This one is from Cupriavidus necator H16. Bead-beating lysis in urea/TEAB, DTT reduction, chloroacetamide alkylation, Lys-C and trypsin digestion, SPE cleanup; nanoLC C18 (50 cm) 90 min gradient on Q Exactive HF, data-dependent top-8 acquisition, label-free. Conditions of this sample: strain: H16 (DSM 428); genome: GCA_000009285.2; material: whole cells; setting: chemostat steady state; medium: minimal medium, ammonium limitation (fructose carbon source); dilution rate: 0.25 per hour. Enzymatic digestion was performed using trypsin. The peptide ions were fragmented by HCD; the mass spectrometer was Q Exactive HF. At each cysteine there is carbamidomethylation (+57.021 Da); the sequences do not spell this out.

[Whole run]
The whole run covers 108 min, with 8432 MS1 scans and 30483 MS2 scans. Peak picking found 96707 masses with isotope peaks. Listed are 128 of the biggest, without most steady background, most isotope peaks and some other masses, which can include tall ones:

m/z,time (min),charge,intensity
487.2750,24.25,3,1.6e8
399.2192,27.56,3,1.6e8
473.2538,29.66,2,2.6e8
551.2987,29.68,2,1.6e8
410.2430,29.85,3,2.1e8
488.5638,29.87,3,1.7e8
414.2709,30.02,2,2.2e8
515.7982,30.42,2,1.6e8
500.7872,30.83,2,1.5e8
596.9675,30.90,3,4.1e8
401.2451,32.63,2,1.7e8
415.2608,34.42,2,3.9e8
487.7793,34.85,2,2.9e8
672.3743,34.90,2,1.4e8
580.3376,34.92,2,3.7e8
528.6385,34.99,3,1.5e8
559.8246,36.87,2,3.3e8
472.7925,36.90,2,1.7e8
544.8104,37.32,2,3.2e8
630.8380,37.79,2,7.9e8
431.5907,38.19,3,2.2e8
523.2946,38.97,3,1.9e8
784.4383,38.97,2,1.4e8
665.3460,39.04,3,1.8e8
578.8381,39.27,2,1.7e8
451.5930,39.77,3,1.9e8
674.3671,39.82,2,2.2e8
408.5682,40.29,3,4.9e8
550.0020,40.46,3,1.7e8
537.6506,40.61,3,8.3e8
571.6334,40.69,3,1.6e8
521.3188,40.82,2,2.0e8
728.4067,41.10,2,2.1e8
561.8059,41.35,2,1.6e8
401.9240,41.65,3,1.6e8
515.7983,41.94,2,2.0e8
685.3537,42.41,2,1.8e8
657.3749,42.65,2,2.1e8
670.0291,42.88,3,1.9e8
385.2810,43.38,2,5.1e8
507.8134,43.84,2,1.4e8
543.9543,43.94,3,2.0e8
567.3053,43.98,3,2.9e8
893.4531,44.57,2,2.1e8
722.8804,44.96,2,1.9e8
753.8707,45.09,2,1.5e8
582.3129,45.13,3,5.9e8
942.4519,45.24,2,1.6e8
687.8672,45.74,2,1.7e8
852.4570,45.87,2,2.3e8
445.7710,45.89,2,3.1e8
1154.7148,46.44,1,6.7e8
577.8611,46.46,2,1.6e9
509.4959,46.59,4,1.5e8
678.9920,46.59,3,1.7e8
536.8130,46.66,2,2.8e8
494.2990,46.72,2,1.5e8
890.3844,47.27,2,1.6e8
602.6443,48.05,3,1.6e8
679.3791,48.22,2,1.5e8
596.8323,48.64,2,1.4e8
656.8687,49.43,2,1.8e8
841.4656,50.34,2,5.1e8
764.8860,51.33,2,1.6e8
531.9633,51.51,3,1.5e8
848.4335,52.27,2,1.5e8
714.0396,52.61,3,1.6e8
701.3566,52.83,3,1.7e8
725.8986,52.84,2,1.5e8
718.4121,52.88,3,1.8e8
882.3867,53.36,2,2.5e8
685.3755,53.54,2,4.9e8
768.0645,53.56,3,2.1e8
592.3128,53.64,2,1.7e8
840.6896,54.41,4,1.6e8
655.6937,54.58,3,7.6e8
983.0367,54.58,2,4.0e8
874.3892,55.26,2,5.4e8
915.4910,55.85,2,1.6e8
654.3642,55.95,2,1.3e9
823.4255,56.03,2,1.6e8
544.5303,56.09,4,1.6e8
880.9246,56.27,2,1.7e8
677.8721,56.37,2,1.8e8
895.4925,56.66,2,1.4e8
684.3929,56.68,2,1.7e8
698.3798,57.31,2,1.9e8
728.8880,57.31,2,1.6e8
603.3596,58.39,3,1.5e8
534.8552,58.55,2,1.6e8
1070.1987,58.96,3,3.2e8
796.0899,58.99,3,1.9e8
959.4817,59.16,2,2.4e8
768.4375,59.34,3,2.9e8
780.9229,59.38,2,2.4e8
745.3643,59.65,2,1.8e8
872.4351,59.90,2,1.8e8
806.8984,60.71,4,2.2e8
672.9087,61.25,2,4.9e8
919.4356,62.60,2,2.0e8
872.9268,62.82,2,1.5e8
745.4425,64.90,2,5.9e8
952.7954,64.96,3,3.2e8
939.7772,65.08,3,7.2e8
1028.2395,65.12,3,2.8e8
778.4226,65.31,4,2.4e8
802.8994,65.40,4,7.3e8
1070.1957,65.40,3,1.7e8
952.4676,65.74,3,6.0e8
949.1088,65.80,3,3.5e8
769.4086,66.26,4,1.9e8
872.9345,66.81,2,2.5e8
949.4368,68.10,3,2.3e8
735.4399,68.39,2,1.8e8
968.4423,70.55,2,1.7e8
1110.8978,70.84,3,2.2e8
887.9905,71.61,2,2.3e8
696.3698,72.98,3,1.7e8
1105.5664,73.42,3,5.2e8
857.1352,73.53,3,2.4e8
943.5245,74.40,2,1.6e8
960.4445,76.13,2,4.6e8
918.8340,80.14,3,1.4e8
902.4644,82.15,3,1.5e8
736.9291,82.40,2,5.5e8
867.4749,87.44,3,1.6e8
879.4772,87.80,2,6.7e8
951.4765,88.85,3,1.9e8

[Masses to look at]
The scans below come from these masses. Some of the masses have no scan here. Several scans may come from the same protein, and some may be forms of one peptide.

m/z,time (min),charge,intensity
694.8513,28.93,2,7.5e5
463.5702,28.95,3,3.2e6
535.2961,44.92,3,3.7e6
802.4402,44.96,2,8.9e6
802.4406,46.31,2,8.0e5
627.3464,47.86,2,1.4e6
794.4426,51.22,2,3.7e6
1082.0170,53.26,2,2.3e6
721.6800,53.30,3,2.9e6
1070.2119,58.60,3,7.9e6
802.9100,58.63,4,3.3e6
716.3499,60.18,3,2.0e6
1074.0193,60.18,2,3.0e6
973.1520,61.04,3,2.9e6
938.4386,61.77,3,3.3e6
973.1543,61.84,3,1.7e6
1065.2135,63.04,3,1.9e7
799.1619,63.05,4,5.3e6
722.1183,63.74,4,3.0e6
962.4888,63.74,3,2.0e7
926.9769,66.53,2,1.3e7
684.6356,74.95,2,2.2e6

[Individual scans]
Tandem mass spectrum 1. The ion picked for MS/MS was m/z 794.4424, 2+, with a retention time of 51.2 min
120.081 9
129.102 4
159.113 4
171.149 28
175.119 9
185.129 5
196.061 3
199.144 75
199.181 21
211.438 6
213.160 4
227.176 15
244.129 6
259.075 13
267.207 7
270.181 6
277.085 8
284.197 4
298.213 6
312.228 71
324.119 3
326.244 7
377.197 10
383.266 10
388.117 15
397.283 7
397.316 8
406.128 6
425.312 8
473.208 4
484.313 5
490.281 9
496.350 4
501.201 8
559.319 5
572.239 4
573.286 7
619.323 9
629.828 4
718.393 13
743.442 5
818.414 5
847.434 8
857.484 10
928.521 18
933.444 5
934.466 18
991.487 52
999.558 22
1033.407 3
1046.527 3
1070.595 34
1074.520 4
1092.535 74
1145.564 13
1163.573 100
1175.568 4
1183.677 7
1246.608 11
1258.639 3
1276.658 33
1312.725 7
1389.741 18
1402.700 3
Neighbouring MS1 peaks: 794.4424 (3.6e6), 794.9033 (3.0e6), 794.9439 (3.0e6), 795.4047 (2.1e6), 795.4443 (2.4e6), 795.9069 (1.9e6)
Likeliest peptide: VVLIATGSEVEIAMR
ID confidence: firm
Source protein: Transketolase, chromosomal (cbbTC, P21725)
Fragment matches: y1+ at 175.12; y3+ at 377.20; y4+ at 490.28; y5+ at 619.32; y6+ at 718.39; y7+ at 847.43; y8+ at 934.47; y9+ at 991.49; y10+ at 1092.54; y11+ at 1163.57; y12+ at 1276.66; y13+ at 1389.74; b2+ at 199.14; b3+ at 312.23; b4+ at 425.31; b5+ at 496.35; y10-H2O+ at 1074.52; y11-H2O+ at 1145.56; y11-H2O++ at 573.29; y12-H2O+ at 1258.64; y12-H2O++ at 629.83; a2+ at 171.15; a4+ at 397.32; IA internal at 185.13; LI-CO internal at 199.18; VL internal at 213.16; LI internal at 227.18; LIA internal at 298.21; VLI internal at 326.24; VLIA internal at 397.28

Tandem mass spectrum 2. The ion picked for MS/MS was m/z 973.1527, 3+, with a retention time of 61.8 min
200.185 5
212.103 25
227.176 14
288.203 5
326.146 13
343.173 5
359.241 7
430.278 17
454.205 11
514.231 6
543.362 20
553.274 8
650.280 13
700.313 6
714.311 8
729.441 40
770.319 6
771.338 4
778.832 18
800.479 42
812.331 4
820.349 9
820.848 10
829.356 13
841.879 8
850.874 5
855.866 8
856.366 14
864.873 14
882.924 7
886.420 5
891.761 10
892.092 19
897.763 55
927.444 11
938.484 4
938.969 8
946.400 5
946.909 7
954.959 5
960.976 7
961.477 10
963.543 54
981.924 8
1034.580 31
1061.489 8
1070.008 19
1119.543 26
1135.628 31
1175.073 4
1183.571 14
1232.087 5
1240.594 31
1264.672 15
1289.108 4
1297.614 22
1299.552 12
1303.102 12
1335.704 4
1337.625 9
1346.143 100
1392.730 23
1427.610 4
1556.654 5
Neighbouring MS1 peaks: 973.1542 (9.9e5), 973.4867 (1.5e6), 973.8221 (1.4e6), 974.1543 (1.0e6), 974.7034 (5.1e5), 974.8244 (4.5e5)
Likeliest peptide: LIPNNQVW[+31.9898]RPCDGAETAYAWLAALR
ID confidence: good
Source protein: Transketolase, chromosomal (cbbTC, P21725)
Fragment matches: y2+ at 288.20; y3+ at 359.24; y4+ at 430.28; y5+ at 543.36; y6+ at 729.44; y7+ at 800.48; y8+ at 963.54; y9+ at 1034.58; y10+ at 1135.63; y11+ at 1264.67; y12+ at 1335.70; y13+ at 1392.73; y16++ at 882.92; y17++ at 960.98; y18++ at 1070.01; y19++ at 1119.54; y20++ at 1183.57; y21++ at 1240.59; y22++ at 1297.61; y23++ at 1346.14; y23+++ at 897.76; b2+ at 227.18; y18-NH3++ at 1061.49; y21-NH3++ at 1232.09; y22-NH3++ at 1289.11; y23-NH3++ at 1337.63; PN internal at 212.10; PNN internal at 326.15; PNNQ internal at 454.21; PNNQV internal at 553.27; PNNQVW[+31.9898] internal at 771.34; y17++ 13C at 961.48

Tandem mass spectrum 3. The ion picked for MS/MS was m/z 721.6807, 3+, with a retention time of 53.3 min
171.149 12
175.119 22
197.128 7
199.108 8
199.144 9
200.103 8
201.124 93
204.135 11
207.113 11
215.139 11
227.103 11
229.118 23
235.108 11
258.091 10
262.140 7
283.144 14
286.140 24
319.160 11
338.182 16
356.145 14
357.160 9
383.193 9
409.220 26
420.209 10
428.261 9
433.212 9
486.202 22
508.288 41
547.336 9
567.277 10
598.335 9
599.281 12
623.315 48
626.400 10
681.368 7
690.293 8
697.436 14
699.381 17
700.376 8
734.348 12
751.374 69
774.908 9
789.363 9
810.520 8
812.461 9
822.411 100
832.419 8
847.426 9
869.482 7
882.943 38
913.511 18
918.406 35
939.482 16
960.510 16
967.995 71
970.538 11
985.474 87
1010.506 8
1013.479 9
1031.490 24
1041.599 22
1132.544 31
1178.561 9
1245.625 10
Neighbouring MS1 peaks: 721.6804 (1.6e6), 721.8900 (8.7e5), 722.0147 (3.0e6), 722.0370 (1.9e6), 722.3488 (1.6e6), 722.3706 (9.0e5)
Likeliest peptide: VVSM[+15.9949]PCVELFYAQDVAYR
ID confidence: firm
Source protein: Transketolase, chromosomal (cbbTC, P21725)
Fragment matches: y1+ at 175.12; y2+ at 338.18; y3+ at 409.22; y4+ at 508.29; y5+ at 623.32; y6+ at 751.37; y7+ at 822.41; y8+ at 985.47; y9+ at 1132.54; y10+ at 1245.63; b2+ at 199.14; b4+ at 433.21; b6+ at 690.29; b7+ at 789.36; b8+ at 918.41; b9+ at 1031.49; b10+ at 1178.56; y6-NH3+ at 734.35; b9-H2O+ at 1013.48; a2+ at 171.15; AQ internal at 200.10; VE-CO internal at 201.12; YA-CO internal at 207.11; VE internal at 229.12; YA internal at 235.11; PC internal at 258.09; DVA internal at 286.14; PCV internal at 357.16; PCVE internal at 486.20
Further peaks fit a co-eluting peptide: SDSAALHDLVAQM[+15.9949]LAVVPGVR, charge 3, m/z 722.38; its peaks: y4+ at 428.26; y6+ at 626.40; y7+ at 697.44; y8+ at 810.52

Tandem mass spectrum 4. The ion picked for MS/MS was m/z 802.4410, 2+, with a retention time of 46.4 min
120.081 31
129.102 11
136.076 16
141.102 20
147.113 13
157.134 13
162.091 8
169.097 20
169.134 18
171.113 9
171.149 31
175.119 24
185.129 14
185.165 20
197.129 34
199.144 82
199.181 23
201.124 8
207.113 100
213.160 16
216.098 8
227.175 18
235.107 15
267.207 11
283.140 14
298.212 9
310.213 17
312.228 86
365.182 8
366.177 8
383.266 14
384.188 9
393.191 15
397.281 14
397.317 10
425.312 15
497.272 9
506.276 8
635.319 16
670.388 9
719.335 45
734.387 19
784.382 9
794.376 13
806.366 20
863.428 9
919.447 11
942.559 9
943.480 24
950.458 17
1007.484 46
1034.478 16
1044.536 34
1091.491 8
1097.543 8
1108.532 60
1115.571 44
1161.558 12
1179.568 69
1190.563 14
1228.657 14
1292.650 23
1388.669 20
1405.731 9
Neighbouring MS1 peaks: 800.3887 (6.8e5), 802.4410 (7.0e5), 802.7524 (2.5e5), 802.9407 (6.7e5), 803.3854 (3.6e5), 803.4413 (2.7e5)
Compared with scan 1, the neutral mass is about 16.00 Da heavier. Recurring here: scan 1's b2+, b3+, b4+ and y1+. Moved by the same mass: scan 1's y3+ to 393.19, y4+ to 506.28, y5+ to 635.32, y6+ to 734.39, y7+ to 863.43.
Likeliest peptide: VVLIATGSEVEIAM[+15.9949]R
ID confidence: firm
Source protein: Transketolase, chromosomal (cbbTC, P21725)
Fragment matches: y1+ at 175.12; y3+ at 393.19; y4+ at 506.28; y5+ at 635.32; y6+ at 734.39; y7+ at 863.43; y8+ at 950.46; y9+ at 1007.48; y10+ at 1108.53; y11+ at 1179.57; y12+ at 1292.65; y13+ at 1405.73; b2+ at 199.14; b3+ at 312.23; b4+ at 425.31; y6-CH4SO+ at 670.39; y9-CH4SO+ at 943.48; y10-CH4SO+ at 1044.54; y11-CH4SO+ at 1115.57; y11-H2O+ at 1161.56; y12-CH4SO+ at 1228.66; a2+ at 171.15; a4+ at 397.32; LIA internal at 298.21; VLIA internal at 397.28

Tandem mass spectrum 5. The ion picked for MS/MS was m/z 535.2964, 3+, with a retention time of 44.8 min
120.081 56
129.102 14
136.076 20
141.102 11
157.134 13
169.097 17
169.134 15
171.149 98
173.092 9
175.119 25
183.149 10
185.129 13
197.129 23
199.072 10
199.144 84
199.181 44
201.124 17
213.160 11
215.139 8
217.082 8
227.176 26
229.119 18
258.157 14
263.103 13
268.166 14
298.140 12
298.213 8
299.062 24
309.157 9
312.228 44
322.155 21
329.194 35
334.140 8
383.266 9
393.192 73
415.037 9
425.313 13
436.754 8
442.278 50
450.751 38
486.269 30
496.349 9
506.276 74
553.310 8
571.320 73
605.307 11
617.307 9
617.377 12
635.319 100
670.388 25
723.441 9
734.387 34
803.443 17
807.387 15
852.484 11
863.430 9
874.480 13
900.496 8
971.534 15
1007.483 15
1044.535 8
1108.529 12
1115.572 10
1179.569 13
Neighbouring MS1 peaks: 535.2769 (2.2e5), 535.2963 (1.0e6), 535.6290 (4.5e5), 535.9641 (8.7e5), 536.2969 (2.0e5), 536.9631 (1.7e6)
Same neutral mass as scan 4, at another charge, but 2 min earlier. Shared peaks include scan 4's y3+, y4+, y5+, y6+, y7+, y9+, y10+ and y11+.
Likeliest peptide: VVLIATGSEVEIAM[+15.9949]R
ID confidence: firm
Source protein: Transketolase, chromosomal (cbbTC, P21725)
Fragment matches: y1+ at 175.12; y2+ at 322.16; y3+ at 393.19; y4+ at 506.28; y5+ at 635.32; y6+ at 734.39; y7+ at 863.43; y9+ at 1007.48; y10+ at 1108.53; y11+ at 1179.57; b2+ at 199.14; b3+ at 312.23; b4+ at 425.31; b5+ at 496.35; y2-CH4SO+ at 258.16; y3-CH4SO+ at 329.19; y4-CH4SO+ at 442.28; y5-CH4SO+ at 571.32; y5-H2O+ at 617.31; y5-H2O++ at 309.16; y6-CH4SO+ at 670.39; y10-CH4SO+ at 1044.54; y11-CH4SO+ at 1115.57; b8-H2O+ at 723.44; b9-H2O+ at 852.48; a2+ at 171.15; IA-CO internal at 157.13; AT internal at 173.09; IA internal at 185.13; SE-H2O internal at 199.07; LI-CO internal at 199.18; EV-CO internal at 201.12; VL internal at 213.16; SE internal at 217.08; LI internal at 227.18; EV internal at 229.12; LIA internal at 298.21

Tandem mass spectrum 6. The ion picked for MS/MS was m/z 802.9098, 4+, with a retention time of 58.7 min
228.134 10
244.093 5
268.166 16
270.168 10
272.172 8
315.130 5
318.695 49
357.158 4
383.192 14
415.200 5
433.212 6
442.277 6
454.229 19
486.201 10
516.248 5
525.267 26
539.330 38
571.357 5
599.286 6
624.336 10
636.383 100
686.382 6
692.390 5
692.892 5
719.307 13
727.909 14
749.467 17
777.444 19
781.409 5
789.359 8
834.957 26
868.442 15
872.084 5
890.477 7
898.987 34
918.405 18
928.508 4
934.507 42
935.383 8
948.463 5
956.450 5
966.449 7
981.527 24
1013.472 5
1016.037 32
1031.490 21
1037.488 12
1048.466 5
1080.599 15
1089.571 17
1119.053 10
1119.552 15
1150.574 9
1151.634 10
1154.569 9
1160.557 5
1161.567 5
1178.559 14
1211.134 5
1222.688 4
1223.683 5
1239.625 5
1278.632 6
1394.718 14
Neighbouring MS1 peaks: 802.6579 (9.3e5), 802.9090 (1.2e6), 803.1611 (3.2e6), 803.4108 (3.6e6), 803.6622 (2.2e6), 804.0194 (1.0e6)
Against scan 3, this peptide measures about 1045.59 Da heavier. The peaks in common include scan 3's b4+, b7+, b8+, b9+ and b10+.
Likeliest peptide: VVSM[+15.9949]PCVELFYAQDVAYRDTVLPPGLPR
ID confidence: firm
Source protein: Transketolase, chromosomal (cbbTC, P21725)
Fragment matches: y2+ at 272.17; y4+ at 442.28; y5+ at 539.33; y5++ at 270.17; y6+ at 636.38; y6++ at 318.70; y7+ at 749.47; y12++ at 692.39; y13++ at 727.91; y14++ at 777.44; y15++ at 834.96; y16++ at 898.99; y17++ at 934.51; y18++ at 1016.04; y19++ at 1089.57; b4+ at 433.21; b7+ at 789.36; b8+ at 918.41; b9+ at 1031.49; b10+ at 1178.56; y16-NH3++ at 890.48; b3-H2O+ at 268.17; b4-H2O+ at 415.20; b9-H2O+ at 1013.47; b10-H2O+ at 1160.56; QD internal at 244.09; AQD internal at 315.13; PCV internal at 357.16; PCVE internal at 486.20; PCVEL internal at 599.29; y12++ 13C at 692.89; b10-H2O+ 13C at 1161.57

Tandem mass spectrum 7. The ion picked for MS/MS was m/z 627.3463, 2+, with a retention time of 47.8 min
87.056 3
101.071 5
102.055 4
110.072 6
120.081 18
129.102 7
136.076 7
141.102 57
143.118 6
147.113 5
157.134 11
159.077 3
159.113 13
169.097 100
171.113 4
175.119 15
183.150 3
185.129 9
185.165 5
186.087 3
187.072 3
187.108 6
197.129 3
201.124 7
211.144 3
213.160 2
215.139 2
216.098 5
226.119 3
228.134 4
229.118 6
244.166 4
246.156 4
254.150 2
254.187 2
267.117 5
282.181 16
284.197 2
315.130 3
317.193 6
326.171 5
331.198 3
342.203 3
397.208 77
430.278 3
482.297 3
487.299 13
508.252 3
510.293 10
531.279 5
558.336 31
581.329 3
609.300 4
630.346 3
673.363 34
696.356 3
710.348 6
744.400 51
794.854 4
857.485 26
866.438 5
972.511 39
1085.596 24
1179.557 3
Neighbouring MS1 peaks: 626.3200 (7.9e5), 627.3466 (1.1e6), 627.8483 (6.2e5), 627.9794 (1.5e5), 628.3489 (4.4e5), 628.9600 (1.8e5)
Likeliest peptide: [+26.0157]-AALDLADAGIAAR
ID confidence: good
Source protein: Transketolase, chromosomal (cbbTC, P21725) (or a close relative)
Fragment matches: y1+ at 175.12; y2+ at 246.16; y3+ at 317.19; y4+ at 430.28; y5+ at 487.30; y6+ at 558.34; y7+ at 673.36; y8+ at 744.40; y9+ at 857.49; y10+ at 972.51; y11+ at 1085.60; b2+ at 169.10; b3+ at 282.18; b4+ at 397.21; b5+ at 510.29; b6+ at 581.33; b7+ at 696.36; a2+ at 141.10; a3+ at 254.19; a5+ at 482.30; GI-CO internal at 143.12; AL-CO internal at 157.13; AD-CO internal at 159.08; GI internal at 171.11; AL internal at 185.13; AD internal at 187.07; LD-CO internal at 201.12; LD internal at 229.12; ADAG internal at 315.13; LDL internal at 342.20

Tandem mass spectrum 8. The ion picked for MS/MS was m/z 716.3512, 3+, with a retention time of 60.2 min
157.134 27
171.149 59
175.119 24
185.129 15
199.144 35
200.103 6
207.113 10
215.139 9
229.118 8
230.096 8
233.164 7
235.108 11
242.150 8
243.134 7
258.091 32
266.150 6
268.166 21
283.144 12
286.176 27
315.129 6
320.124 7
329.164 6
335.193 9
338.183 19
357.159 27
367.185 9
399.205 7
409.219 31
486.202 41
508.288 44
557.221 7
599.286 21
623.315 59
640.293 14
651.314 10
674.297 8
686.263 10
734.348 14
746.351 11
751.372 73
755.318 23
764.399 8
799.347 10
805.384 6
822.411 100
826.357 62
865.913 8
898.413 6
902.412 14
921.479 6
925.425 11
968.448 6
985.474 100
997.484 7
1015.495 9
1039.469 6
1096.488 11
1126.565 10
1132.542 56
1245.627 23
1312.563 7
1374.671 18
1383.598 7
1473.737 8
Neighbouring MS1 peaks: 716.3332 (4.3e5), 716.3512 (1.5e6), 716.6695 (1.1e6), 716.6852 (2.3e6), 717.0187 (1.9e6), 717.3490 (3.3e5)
Relative to scan 3, this peptide measures about 15.99 Da lighter. The peaks in common include that scan's y3+, y4+, y5+, y6+, y7+, y8+, y9+ and y10+. Moved by the same mass: that scan's b6+ to 674.30, b8+ to 902.41, b9+ to 1015.50.
Likeliest peptide: VVSMPCVELFYAQDVAYR
ID confidence: firm
Source protein: Transketolase, chromosomal (cbbTC, P21725)
Fragment matches: y1+ at 175.12; y2+ at 338.18; y3+ at 409.22; y4+ at 508.29; y5+ at 623.32; y6+ at 751.37; y7+ at 822.41; y8+ at 985.47; y9+ at 1132.54; y10+ at 1245.63; y11+ at 1374.67; y12+ at 1473.74; y14++ at 865.91; b2+ at 199.14; b3+ at 286.18; b6+ at 674.30; b8+ at 902.41; b9+ at 1015.50; y6-NH3+ at 734.35; y6-H2O++ at 367.19; y7-NH3+ at 805.38; y8-NH3+ at 968.45; b3-H2O+ at 268.17; b4-H2O+ at 399.21; b9-H2O+ at 997.48; a2+ at 171.15; AQ internal at 200.10; YA-CO internal at 207.11; EL-CO internal at 215.14; VE internal at 229.12; PC-CO internal at 230.10; YA internal at 235.11; EL internal at 243.13; PC internal at 258.09; AQD internal at 315.13; PCV internal at 357.16; PCVE internal at 486.20; PCVEL internal at 599.29; PCVELF internal at 746.35

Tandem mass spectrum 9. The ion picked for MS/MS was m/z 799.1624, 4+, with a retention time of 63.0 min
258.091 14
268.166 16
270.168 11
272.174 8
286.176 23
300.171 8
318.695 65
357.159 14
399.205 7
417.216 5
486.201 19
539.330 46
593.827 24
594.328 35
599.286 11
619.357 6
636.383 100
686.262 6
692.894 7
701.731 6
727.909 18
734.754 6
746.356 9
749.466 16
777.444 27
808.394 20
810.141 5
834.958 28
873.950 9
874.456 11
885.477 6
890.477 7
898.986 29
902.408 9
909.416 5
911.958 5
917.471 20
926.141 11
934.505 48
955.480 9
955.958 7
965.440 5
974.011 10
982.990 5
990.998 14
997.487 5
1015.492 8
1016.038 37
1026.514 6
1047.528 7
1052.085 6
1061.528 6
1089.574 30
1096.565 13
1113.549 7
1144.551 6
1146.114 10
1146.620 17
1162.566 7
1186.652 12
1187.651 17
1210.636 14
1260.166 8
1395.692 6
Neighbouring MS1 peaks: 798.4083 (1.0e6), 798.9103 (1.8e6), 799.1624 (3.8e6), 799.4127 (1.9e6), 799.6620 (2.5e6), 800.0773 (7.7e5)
Likeliest peptide: VVSMPCVELFYAQDVAYRDTVLPPGLPR isolated at M+1
ID confidence: firm
Source protein: Transketolase, chromosomal (cbbTC, P21725)
Fragment matches: y2+ at 272.17; y5+ at 539.33; y5++ at 270.17; y6+ at 636.38; y6++ at 318.70; y7+ at 749.47; y13++ at 727.91; y14++ at 777.44; y15++ at 834.96; y16++ at 898.99; y17++ at 934.51; y18++ at 1016.04; y19++ at 1089.57; y20++ at 1146.11; y21++ at 1210.64; y22++ at 1260.17; y24+++ at 926.14; b3+ at 286.18; b4+ at 417.22; b8+ at 902.41; b9+ at 1015.49; b10+ at 1162.57; y6-NH3+ at 619.36; y16-NH3++ at 890.48; b3-H2O+ at 268.17; b4-H2O+ at 399.21; b9-H2O+ at 997.49; b10-H2O+ at 1144.55; b25-H2O++ at 1395.69; PC internal at 258.09; PCV internal at 357.16; PCVE internal at 486.20; PCVEL internal at 599.29; PCVELF internal at 746.36; y20++ 13C at 1146.62

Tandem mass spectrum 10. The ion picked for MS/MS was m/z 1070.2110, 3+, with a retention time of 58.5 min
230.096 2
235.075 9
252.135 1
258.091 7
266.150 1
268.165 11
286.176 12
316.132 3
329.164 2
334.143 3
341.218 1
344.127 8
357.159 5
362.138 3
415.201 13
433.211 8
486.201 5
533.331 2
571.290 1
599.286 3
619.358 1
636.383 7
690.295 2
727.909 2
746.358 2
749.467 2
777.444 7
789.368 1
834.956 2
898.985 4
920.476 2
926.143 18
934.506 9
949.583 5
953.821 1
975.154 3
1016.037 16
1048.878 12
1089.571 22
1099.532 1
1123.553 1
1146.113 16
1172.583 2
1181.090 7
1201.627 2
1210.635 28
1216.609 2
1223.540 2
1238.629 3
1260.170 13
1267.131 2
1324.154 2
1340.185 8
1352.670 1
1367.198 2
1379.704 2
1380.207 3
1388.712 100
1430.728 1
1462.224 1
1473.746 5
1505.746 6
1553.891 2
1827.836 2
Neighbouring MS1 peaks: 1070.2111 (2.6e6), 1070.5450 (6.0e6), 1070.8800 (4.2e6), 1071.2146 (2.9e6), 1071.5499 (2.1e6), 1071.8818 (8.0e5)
The same neutral mass as scan 6, at another charge and at about the same time. Shared peaks include that scan's y7+, y13++, y14++, y15++, y16++, y17++, y18++ and y19++.
Likeliest peptide: VVSM[+15.9949]PCVELFYAQDVAYRDTVLPPGLPR
ID confidence: firm
Source protein: Transketolase, chromosomal (cbbTC, P21725)
Fragment matches: y6+ at 636.38; y7+ at 749.47; y9+ at 949.58; y13++ at 727.91; y14+ at 1553.89; y14++ at 777.44; y15++ at 834.96; y16++ at 898.99; y17++ at 934.51; y18++ at 1016.04; y19++ at 1089.57; y20++ at 1146.11; y21++ at 1210.64; y22++ at 1260.17; y23++ at 1340.19; y24++ at 1388.71; y25++ at 1462.22; y25+++ at 975.15; y26++ at 1505.75; b3+ at 286.18; b4+ at 433.21; b6+ at 690.30; b7+ at 789.37; y6-NH3+ at 619.36; y21-H2O++ at 1201.63; y24-H2O++ at 1379.70; y24-NH3++ at 1380.21; y26-CH4SO++ at 1473.75; b3-H2O+ at 268.17; b4-H2O+ at 415.20; p-CH4SO+++ at 1048.88; PC-CO internal at 230.10; SM[+15.9949] internal at 235.08; PPG internal at 252.14; PC internal at 258.09; VSM[+15.9949]-H2O internal at 316.13; VSM[+15.9949] internal at 334.14; PCV internal at 357.16; PCVE internal at 486.20; PCVEL internal at 599.29; PCVELF internal at 746.36

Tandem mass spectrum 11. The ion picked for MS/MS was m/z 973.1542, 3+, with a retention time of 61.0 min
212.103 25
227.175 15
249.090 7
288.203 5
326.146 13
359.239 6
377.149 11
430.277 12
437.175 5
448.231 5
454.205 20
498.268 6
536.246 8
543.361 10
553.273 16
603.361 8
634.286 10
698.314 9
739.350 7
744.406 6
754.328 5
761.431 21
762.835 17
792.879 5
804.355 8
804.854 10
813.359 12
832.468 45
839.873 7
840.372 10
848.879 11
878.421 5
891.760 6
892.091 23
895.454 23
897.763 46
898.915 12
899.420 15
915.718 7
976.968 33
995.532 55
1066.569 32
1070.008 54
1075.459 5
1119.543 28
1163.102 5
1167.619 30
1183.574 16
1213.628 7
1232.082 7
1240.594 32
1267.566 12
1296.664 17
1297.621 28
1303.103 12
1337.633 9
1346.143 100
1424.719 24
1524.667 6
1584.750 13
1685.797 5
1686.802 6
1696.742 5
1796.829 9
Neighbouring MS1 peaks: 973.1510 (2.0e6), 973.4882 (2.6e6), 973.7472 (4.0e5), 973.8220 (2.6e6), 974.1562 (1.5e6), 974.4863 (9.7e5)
The same precursor as scan 2. A modification may sit on another residue here, which would move the fragments between the two sites. Shared peaks include that scan's y5+, y18++, y19++, y20++, y21++, y22++, y23++ and y23+++.
Likeliest peptide: LIPNNQVWRPCDGAETAYAW[+31.9898]LAALR
ID confidence: good
Source protein: Transketolase, chromosomal (cbbTC, P21725)
Fragment matches: y2+ at 288.20; y3+ at 359.24; y4+ at 430.28; y5+ at 543.36; y6+ at 761.43; y7+ at 832.47; y8+ at 995.53; y8++ at 498.27; y9+ at 1066.57; y10+ at 1167.62; y11+ at 1296.66; y13+ at 1424.72; y16+ at 1796.83; y16++ at 898.92; y17++ at 976.97; y18++ at 1070.01; y19++ at 1119.54; y20++ at 1183.57; y21++ at 1240.59; y22++ at 1297.62; y23++ at 1346.14; y23+++ at 897.76; b2+ at 227.18; y6-NH3+ at 744.41; y21-NH3++ at 1232.08; y23-NH3++ at 1337.63; PN internal at 212.10; PNN internal at 326.15; PNNQ internal at 454.21; PNNQV internal at 553.27; PNNQVW internal at 739.35; y16++ 13C at 899.42

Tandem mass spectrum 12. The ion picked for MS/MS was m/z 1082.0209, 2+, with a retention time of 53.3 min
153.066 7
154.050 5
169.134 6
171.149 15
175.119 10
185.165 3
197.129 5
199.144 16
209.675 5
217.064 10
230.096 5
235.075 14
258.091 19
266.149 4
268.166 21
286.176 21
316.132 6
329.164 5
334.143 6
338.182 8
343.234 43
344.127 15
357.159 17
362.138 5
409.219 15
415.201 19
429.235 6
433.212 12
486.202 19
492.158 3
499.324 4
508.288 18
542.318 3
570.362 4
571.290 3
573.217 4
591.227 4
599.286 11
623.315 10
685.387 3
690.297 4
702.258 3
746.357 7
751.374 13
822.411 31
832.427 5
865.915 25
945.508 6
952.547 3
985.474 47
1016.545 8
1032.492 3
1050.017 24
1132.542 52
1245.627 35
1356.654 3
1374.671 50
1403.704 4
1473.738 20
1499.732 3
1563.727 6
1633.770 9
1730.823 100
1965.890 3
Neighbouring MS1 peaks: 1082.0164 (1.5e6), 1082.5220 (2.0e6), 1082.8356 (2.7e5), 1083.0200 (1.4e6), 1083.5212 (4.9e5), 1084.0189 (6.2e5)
The same neutral mass as scan 3, at another charge and at about the same time. Shared peaks include scan 3's y3+, y4+, y5+, y6+, y7+, y8+, y9+ and y10+.
Likeliest peptide: VVSM[+15.9949]PCVELFYAQDVAYR
ID confidence: firm
Source protein: Transketolase, chromosomal (cbbTC, P21725)
Fragment matches: y1+ at 175.12; y2+ at 338.18; y3+ at 409.22; y4+ at 508.29; y5+ at 623.32; y6+ at 751.37; y7+ at 822.41; y8+ at 985.47; y9+ at 1132.54; y10+ at 1245.63; y11+ at 1374.67; y12+ at 1473.74; y13+ at 1633.77; y14+ at 1730.82; y14++ at 865.92; b2+ at 199.14; b3+ at 286.18; b4+ at 433.21; b6+ at 690.30; y11-H2O+ at 1356.65; b3-H2O+ at 268.17; b4-H2O+ at 415.20; a2+ at 171.15; p-CH4SO++ at 1050.02; SM[+15.9949]-H2O internal at 217.06; PC-CO internal at 230.10; SM[+15.9949] internal at 235.08; PC internal at 258.09; VSM[+15.9949]-H2O internal at 316.13; VSM[+15.9949] internal at 334.14; PCV internal at 357.16; PCVE internal at 486.20; SM[+15.9949]PC internal at 492.16; PCVEL internal at 599.29; PCVELF internal at 746.36

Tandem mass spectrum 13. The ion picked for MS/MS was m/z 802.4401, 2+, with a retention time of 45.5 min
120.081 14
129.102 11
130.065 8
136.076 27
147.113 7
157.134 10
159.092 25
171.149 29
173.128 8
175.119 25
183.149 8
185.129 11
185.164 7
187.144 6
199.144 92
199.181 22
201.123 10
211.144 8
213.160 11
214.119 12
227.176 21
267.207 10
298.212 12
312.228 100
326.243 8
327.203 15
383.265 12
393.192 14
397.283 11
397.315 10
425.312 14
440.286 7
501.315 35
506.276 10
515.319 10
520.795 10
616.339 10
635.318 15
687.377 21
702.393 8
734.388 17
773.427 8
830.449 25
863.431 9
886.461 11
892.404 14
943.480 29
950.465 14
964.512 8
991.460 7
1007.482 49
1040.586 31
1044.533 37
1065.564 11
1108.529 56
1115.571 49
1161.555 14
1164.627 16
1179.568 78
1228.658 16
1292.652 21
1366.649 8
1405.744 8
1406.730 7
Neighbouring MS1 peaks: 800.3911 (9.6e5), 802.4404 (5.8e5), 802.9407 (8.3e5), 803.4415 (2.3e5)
Same neutral mass as scan 5, at another charge. Recurring here: scan 5's y3+, y4+, y5+, y6+, y7+, y9+, y10+ and y11+.
Likeliest peptide: VVLIATGSEVEIAM[+15.9949]R
ID confidence: firm
Source protein: Transketolase, chromosomal (cbbTC, P21725)
Fragment matches: y1+ at 175.12; y3+ at 393.19; y4+ at 506.28; y5+ at 635.32; y6+ at 734.39; y7+ at 863.43; y8+ at 950.47; y9+ at 1007.48; y10+ at 1108.53; y11+ at 1179.57; y12+ at 1292.65; y13+ at 1405.74; b2+ at 199.14; b3+ at 312.23; b4+ at 425.31; y8-CH4SO+ at 886.46; y9-CH4SO+ at 943.48; y10-CH4SO+ at 1044.53; y11-CH4SO+ at 1115.57; y11-H2O+ at 1161.56; y12-CH4SO+ at 1228.66; a2+ at 171.15; a4+ at 397.32; IA-CO internal at 157.13; IA internal at 185.13; VL-CO internal at 185.16; LI-CO internal at 199.18; VL internal at 213.16; LI internal at 227.18; LIA internal at 298.21; VLI internal at 326.24; VLIA internal at 397.28

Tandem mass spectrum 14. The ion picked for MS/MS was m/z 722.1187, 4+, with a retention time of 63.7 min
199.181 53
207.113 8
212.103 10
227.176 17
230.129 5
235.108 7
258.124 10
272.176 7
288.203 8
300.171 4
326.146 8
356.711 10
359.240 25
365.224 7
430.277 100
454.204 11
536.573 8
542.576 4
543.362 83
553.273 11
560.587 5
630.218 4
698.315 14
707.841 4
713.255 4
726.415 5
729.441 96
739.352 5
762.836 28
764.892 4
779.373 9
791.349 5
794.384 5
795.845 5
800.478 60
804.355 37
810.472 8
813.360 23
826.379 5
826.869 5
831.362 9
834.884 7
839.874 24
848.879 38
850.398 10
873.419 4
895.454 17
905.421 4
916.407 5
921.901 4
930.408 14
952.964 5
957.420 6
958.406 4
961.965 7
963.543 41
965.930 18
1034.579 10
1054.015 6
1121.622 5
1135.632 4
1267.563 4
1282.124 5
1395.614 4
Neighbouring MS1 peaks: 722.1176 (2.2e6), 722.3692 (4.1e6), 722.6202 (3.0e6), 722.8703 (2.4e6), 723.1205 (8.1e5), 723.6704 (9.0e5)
Compared with scan 2, this peptide measures about 31.99 Da lighter. Recurring here: scan 2's y3+, y4+, y5+, y6+, y7+, y8+, y9+ and y10+. Shifted by that mass, divided by the ion's charge: scan 2's y18++ to 1054.02.
Likeliest peptide: LIPNNQVWRPCDGAETAYAWLAALR
ID confidence: firm
Source protein: Transketolase, chromosomal (cbbTC, P21725)
Fragment matches: y2+ at 288.20; y3+ at 359.24; y4+ at 430.28; y5+ at 543.36; y6+ at 729.44; y6++ at 365.22; y7+ at 800.48; y8+ at 963.54; y9+ at 1034.58; y10+ at 1135.63; y18++ at 1054.02; b2+ at 227.18; b9+ at 1121.62; b17++ at 961.97; y6-NH3++ at 356.71; b17-H2O++ at 952.96; a2+ at 199.18; AY-CO internal at 207.11; PN internal at 212.10; AW-CO internal at 230.13; AY internal at 235.11; AW internal at 258.12; WL-CO internal at 272.18; WL internal at 300.17; PNN internal at 326.15; PNNQ internal at 454.20; PNNQV internal at 553.27; PCDGAE internal at 630.22; PNNQVW internal at 739.35

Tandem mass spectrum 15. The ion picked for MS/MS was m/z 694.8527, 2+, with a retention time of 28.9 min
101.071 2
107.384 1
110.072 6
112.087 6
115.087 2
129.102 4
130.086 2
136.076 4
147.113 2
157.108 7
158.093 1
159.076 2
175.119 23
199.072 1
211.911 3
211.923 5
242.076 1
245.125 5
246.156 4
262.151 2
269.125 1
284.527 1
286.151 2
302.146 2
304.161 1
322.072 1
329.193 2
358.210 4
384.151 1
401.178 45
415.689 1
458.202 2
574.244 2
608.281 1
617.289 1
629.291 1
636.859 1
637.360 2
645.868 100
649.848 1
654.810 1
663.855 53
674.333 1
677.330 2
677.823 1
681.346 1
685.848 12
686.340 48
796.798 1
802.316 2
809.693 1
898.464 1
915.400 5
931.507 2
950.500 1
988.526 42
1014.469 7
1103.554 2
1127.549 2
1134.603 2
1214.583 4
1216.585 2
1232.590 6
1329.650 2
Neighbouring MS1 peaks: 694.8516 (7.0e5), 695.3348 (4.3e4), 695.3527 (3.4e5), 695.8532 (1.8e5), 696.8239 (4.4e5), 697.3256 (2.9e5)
Likeliest peptide: REDGPSCLVLSR
ID confidence: firm
Source protein: Transketolase, chromosomal (cbbTC, P21725)
Fragment matches: y1+ at 175.12; y2+ at 262.15; y8+ at 931.51; y9+ at 988.53; y10+ at 1103.55; y11+ at 1232.59; b2+ at 286.15; b3+ at 401.18; b4+ at 458.20; b7+ at 802.32; b8+ at 915.40; b9+ at 1014.47; b10+ at 1127.55; b11+ at 1214.58; y1-H2O+ at 157.11; y1-NH3+ at 158.09; y2-NH3+ at 245.13; y3-NH3+ at 358.21; b2-NH3+ at 269.13; b3-NH3+ at 384.15; p-H2O++ at 685.85; p-NH3++ at 686.34; Imm-R-NH3 at 112.09

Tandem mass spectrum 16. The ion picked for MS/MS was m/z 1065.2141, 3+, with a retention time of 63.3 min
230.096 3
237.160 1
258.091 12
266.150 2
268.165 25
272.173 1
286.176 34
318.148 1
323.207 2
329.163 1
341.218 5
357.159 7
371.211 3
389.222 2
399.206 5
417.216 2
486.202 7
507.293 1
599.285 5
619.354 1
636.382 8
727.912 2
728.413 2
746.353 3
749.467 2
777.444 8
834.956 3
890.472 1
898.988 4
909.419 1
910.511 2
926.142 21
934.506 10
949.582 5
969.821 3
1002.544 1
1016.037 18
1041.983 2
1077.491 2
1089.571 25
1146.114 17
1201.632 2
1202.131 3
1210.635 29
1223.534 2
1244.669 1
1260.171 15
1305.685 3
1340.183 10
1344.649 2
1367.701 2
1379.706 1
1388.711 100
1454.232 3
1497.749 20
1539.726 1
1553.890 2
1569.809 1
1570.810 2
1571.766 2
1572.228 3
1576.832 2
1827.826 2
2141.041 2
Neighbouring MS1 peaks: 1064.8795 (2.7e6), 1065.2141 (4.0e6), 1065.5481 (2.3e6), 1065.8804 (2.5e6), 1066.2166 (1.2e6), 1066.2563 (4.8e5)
Likeliest peptide: VVSMPCVELFYAQDVAYRDTVLPPGLPR isolated at M+1
ID confidence: firm
Source protein: Transketolase, chromosomal (cbbTC, P21725)
Fragment matches: y2+ at 272.17; y6+ at 636.38; y7+ at 749.47; y9+ at 949.58; y13++ at 727.91; y14+ at 1553.89; y14++ at 777.44; y15++ at 834.96; y16++ at 898.99; y17++ at 934.51; y18++ at 1016.04; y19++ at 1089.57; y20++ at 1146.11; y21++ at 1210.64; y22++ at 1260.17; y23++ at 1340.18; y24++ at 1388.71; y25++ at 1454.23; y25+++ at 969.82; y26++ at 1497.75; b3+ at 286.18; b4+ at 417.22; y6-NH3+ at 619.35; y16-NH3++ at 890.47; y21-H2O++ at 1201.63; y21-NH3++ at 1202.13; y24-H2O++ at 1379.71; b3-H2O+ at 268.17; b4-H2O+ at 399.21; a4+ at 389.22; PC-CO internal at 230.10; PC internal at 258.09; VSM internal at 318.15; PCV internal at 357.16; PCVE internal at 486.20; PCVEL internal at 599.29; PCVELF internal at 746.35; y13++ 13C at 728.41

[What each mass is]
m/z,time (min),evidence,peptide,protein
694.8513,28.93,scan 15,REDGPSCLVLSR,cbbTC
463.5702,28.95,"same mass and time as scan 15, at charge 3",REDGPSCLVLSR,cbbTC
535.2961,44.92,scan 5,VVLIATGSEVEIAM[+15.9949]R,cbbTC
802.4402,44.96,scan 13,VVLIATGSEVEIAM[+15.9949]R,cbbTC
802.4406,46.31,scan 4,VVLIATGSEVEIAM[+15.9949]R,cbbTC
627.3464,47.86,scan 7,[+26.0157]-AALDLADAGIAAR,cbbTC (or a close relative)
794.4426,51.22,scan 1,VVLIATGSEVEIAMR,cbbTC
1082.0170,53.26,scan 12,VVSM[+15.9949]PCVELFYAQDVAYR,cbbTC
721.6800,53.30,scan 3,VVSM[+15.9949]PCVELFYAQDVAYR,cbbTC
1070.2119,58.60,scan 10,VVSM[+15.9949]PCVELFYAQDVAYRDTVLPPGLPR,cbbTC
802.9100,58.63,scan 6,VVSM[+15.9949]PCVELFYAQDVAYRDTVLPPGLPR,cbbTC
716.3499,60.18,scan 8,VVSMPCVELFYAQDVAYR,cbbTC
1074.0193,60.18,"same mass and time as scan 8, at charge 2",VVSMPCVELFYAQDVAYR,cbbTC
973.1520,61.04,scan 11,LIPNNQVWRPCDGAETAYAW[+31.9898]LAALR,cbbTC
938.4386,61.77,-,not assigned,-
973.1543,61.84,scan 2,LIPNNQVW[+31.9898]RPCDGAETAYAWLAALR,cbbTC
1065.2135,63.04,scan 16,VVSMPCVELFYAQDVAYRDTVLPPGLPR isolated at M+1,cbbTC
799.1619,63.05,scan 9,VVSMPCVELFYAQDVAYRDTVLPPGLPR isolated at M+1,cbbTC
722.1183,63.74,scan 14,LIPNNQVWRPCDGAETAYAWLAALR,cbbTC
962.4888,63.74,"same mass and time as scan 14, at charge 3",LIPNNQVWRPCDGAETAYAWLAALR,cbbTC
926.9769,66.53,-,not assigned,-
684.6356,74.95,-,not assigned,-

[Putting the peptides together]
- Scans 1, 2, 3, 4, 5, 6, 7, 8, 9, 10, 11, 12, 13, 14, 15 and 16: 6 peptides of Transketolase, chromosomal (cbbTC, P21725). These scans cover residues 490-526 and 557-612 of its 670 residues. 1 of the peptides could also come from a close relative.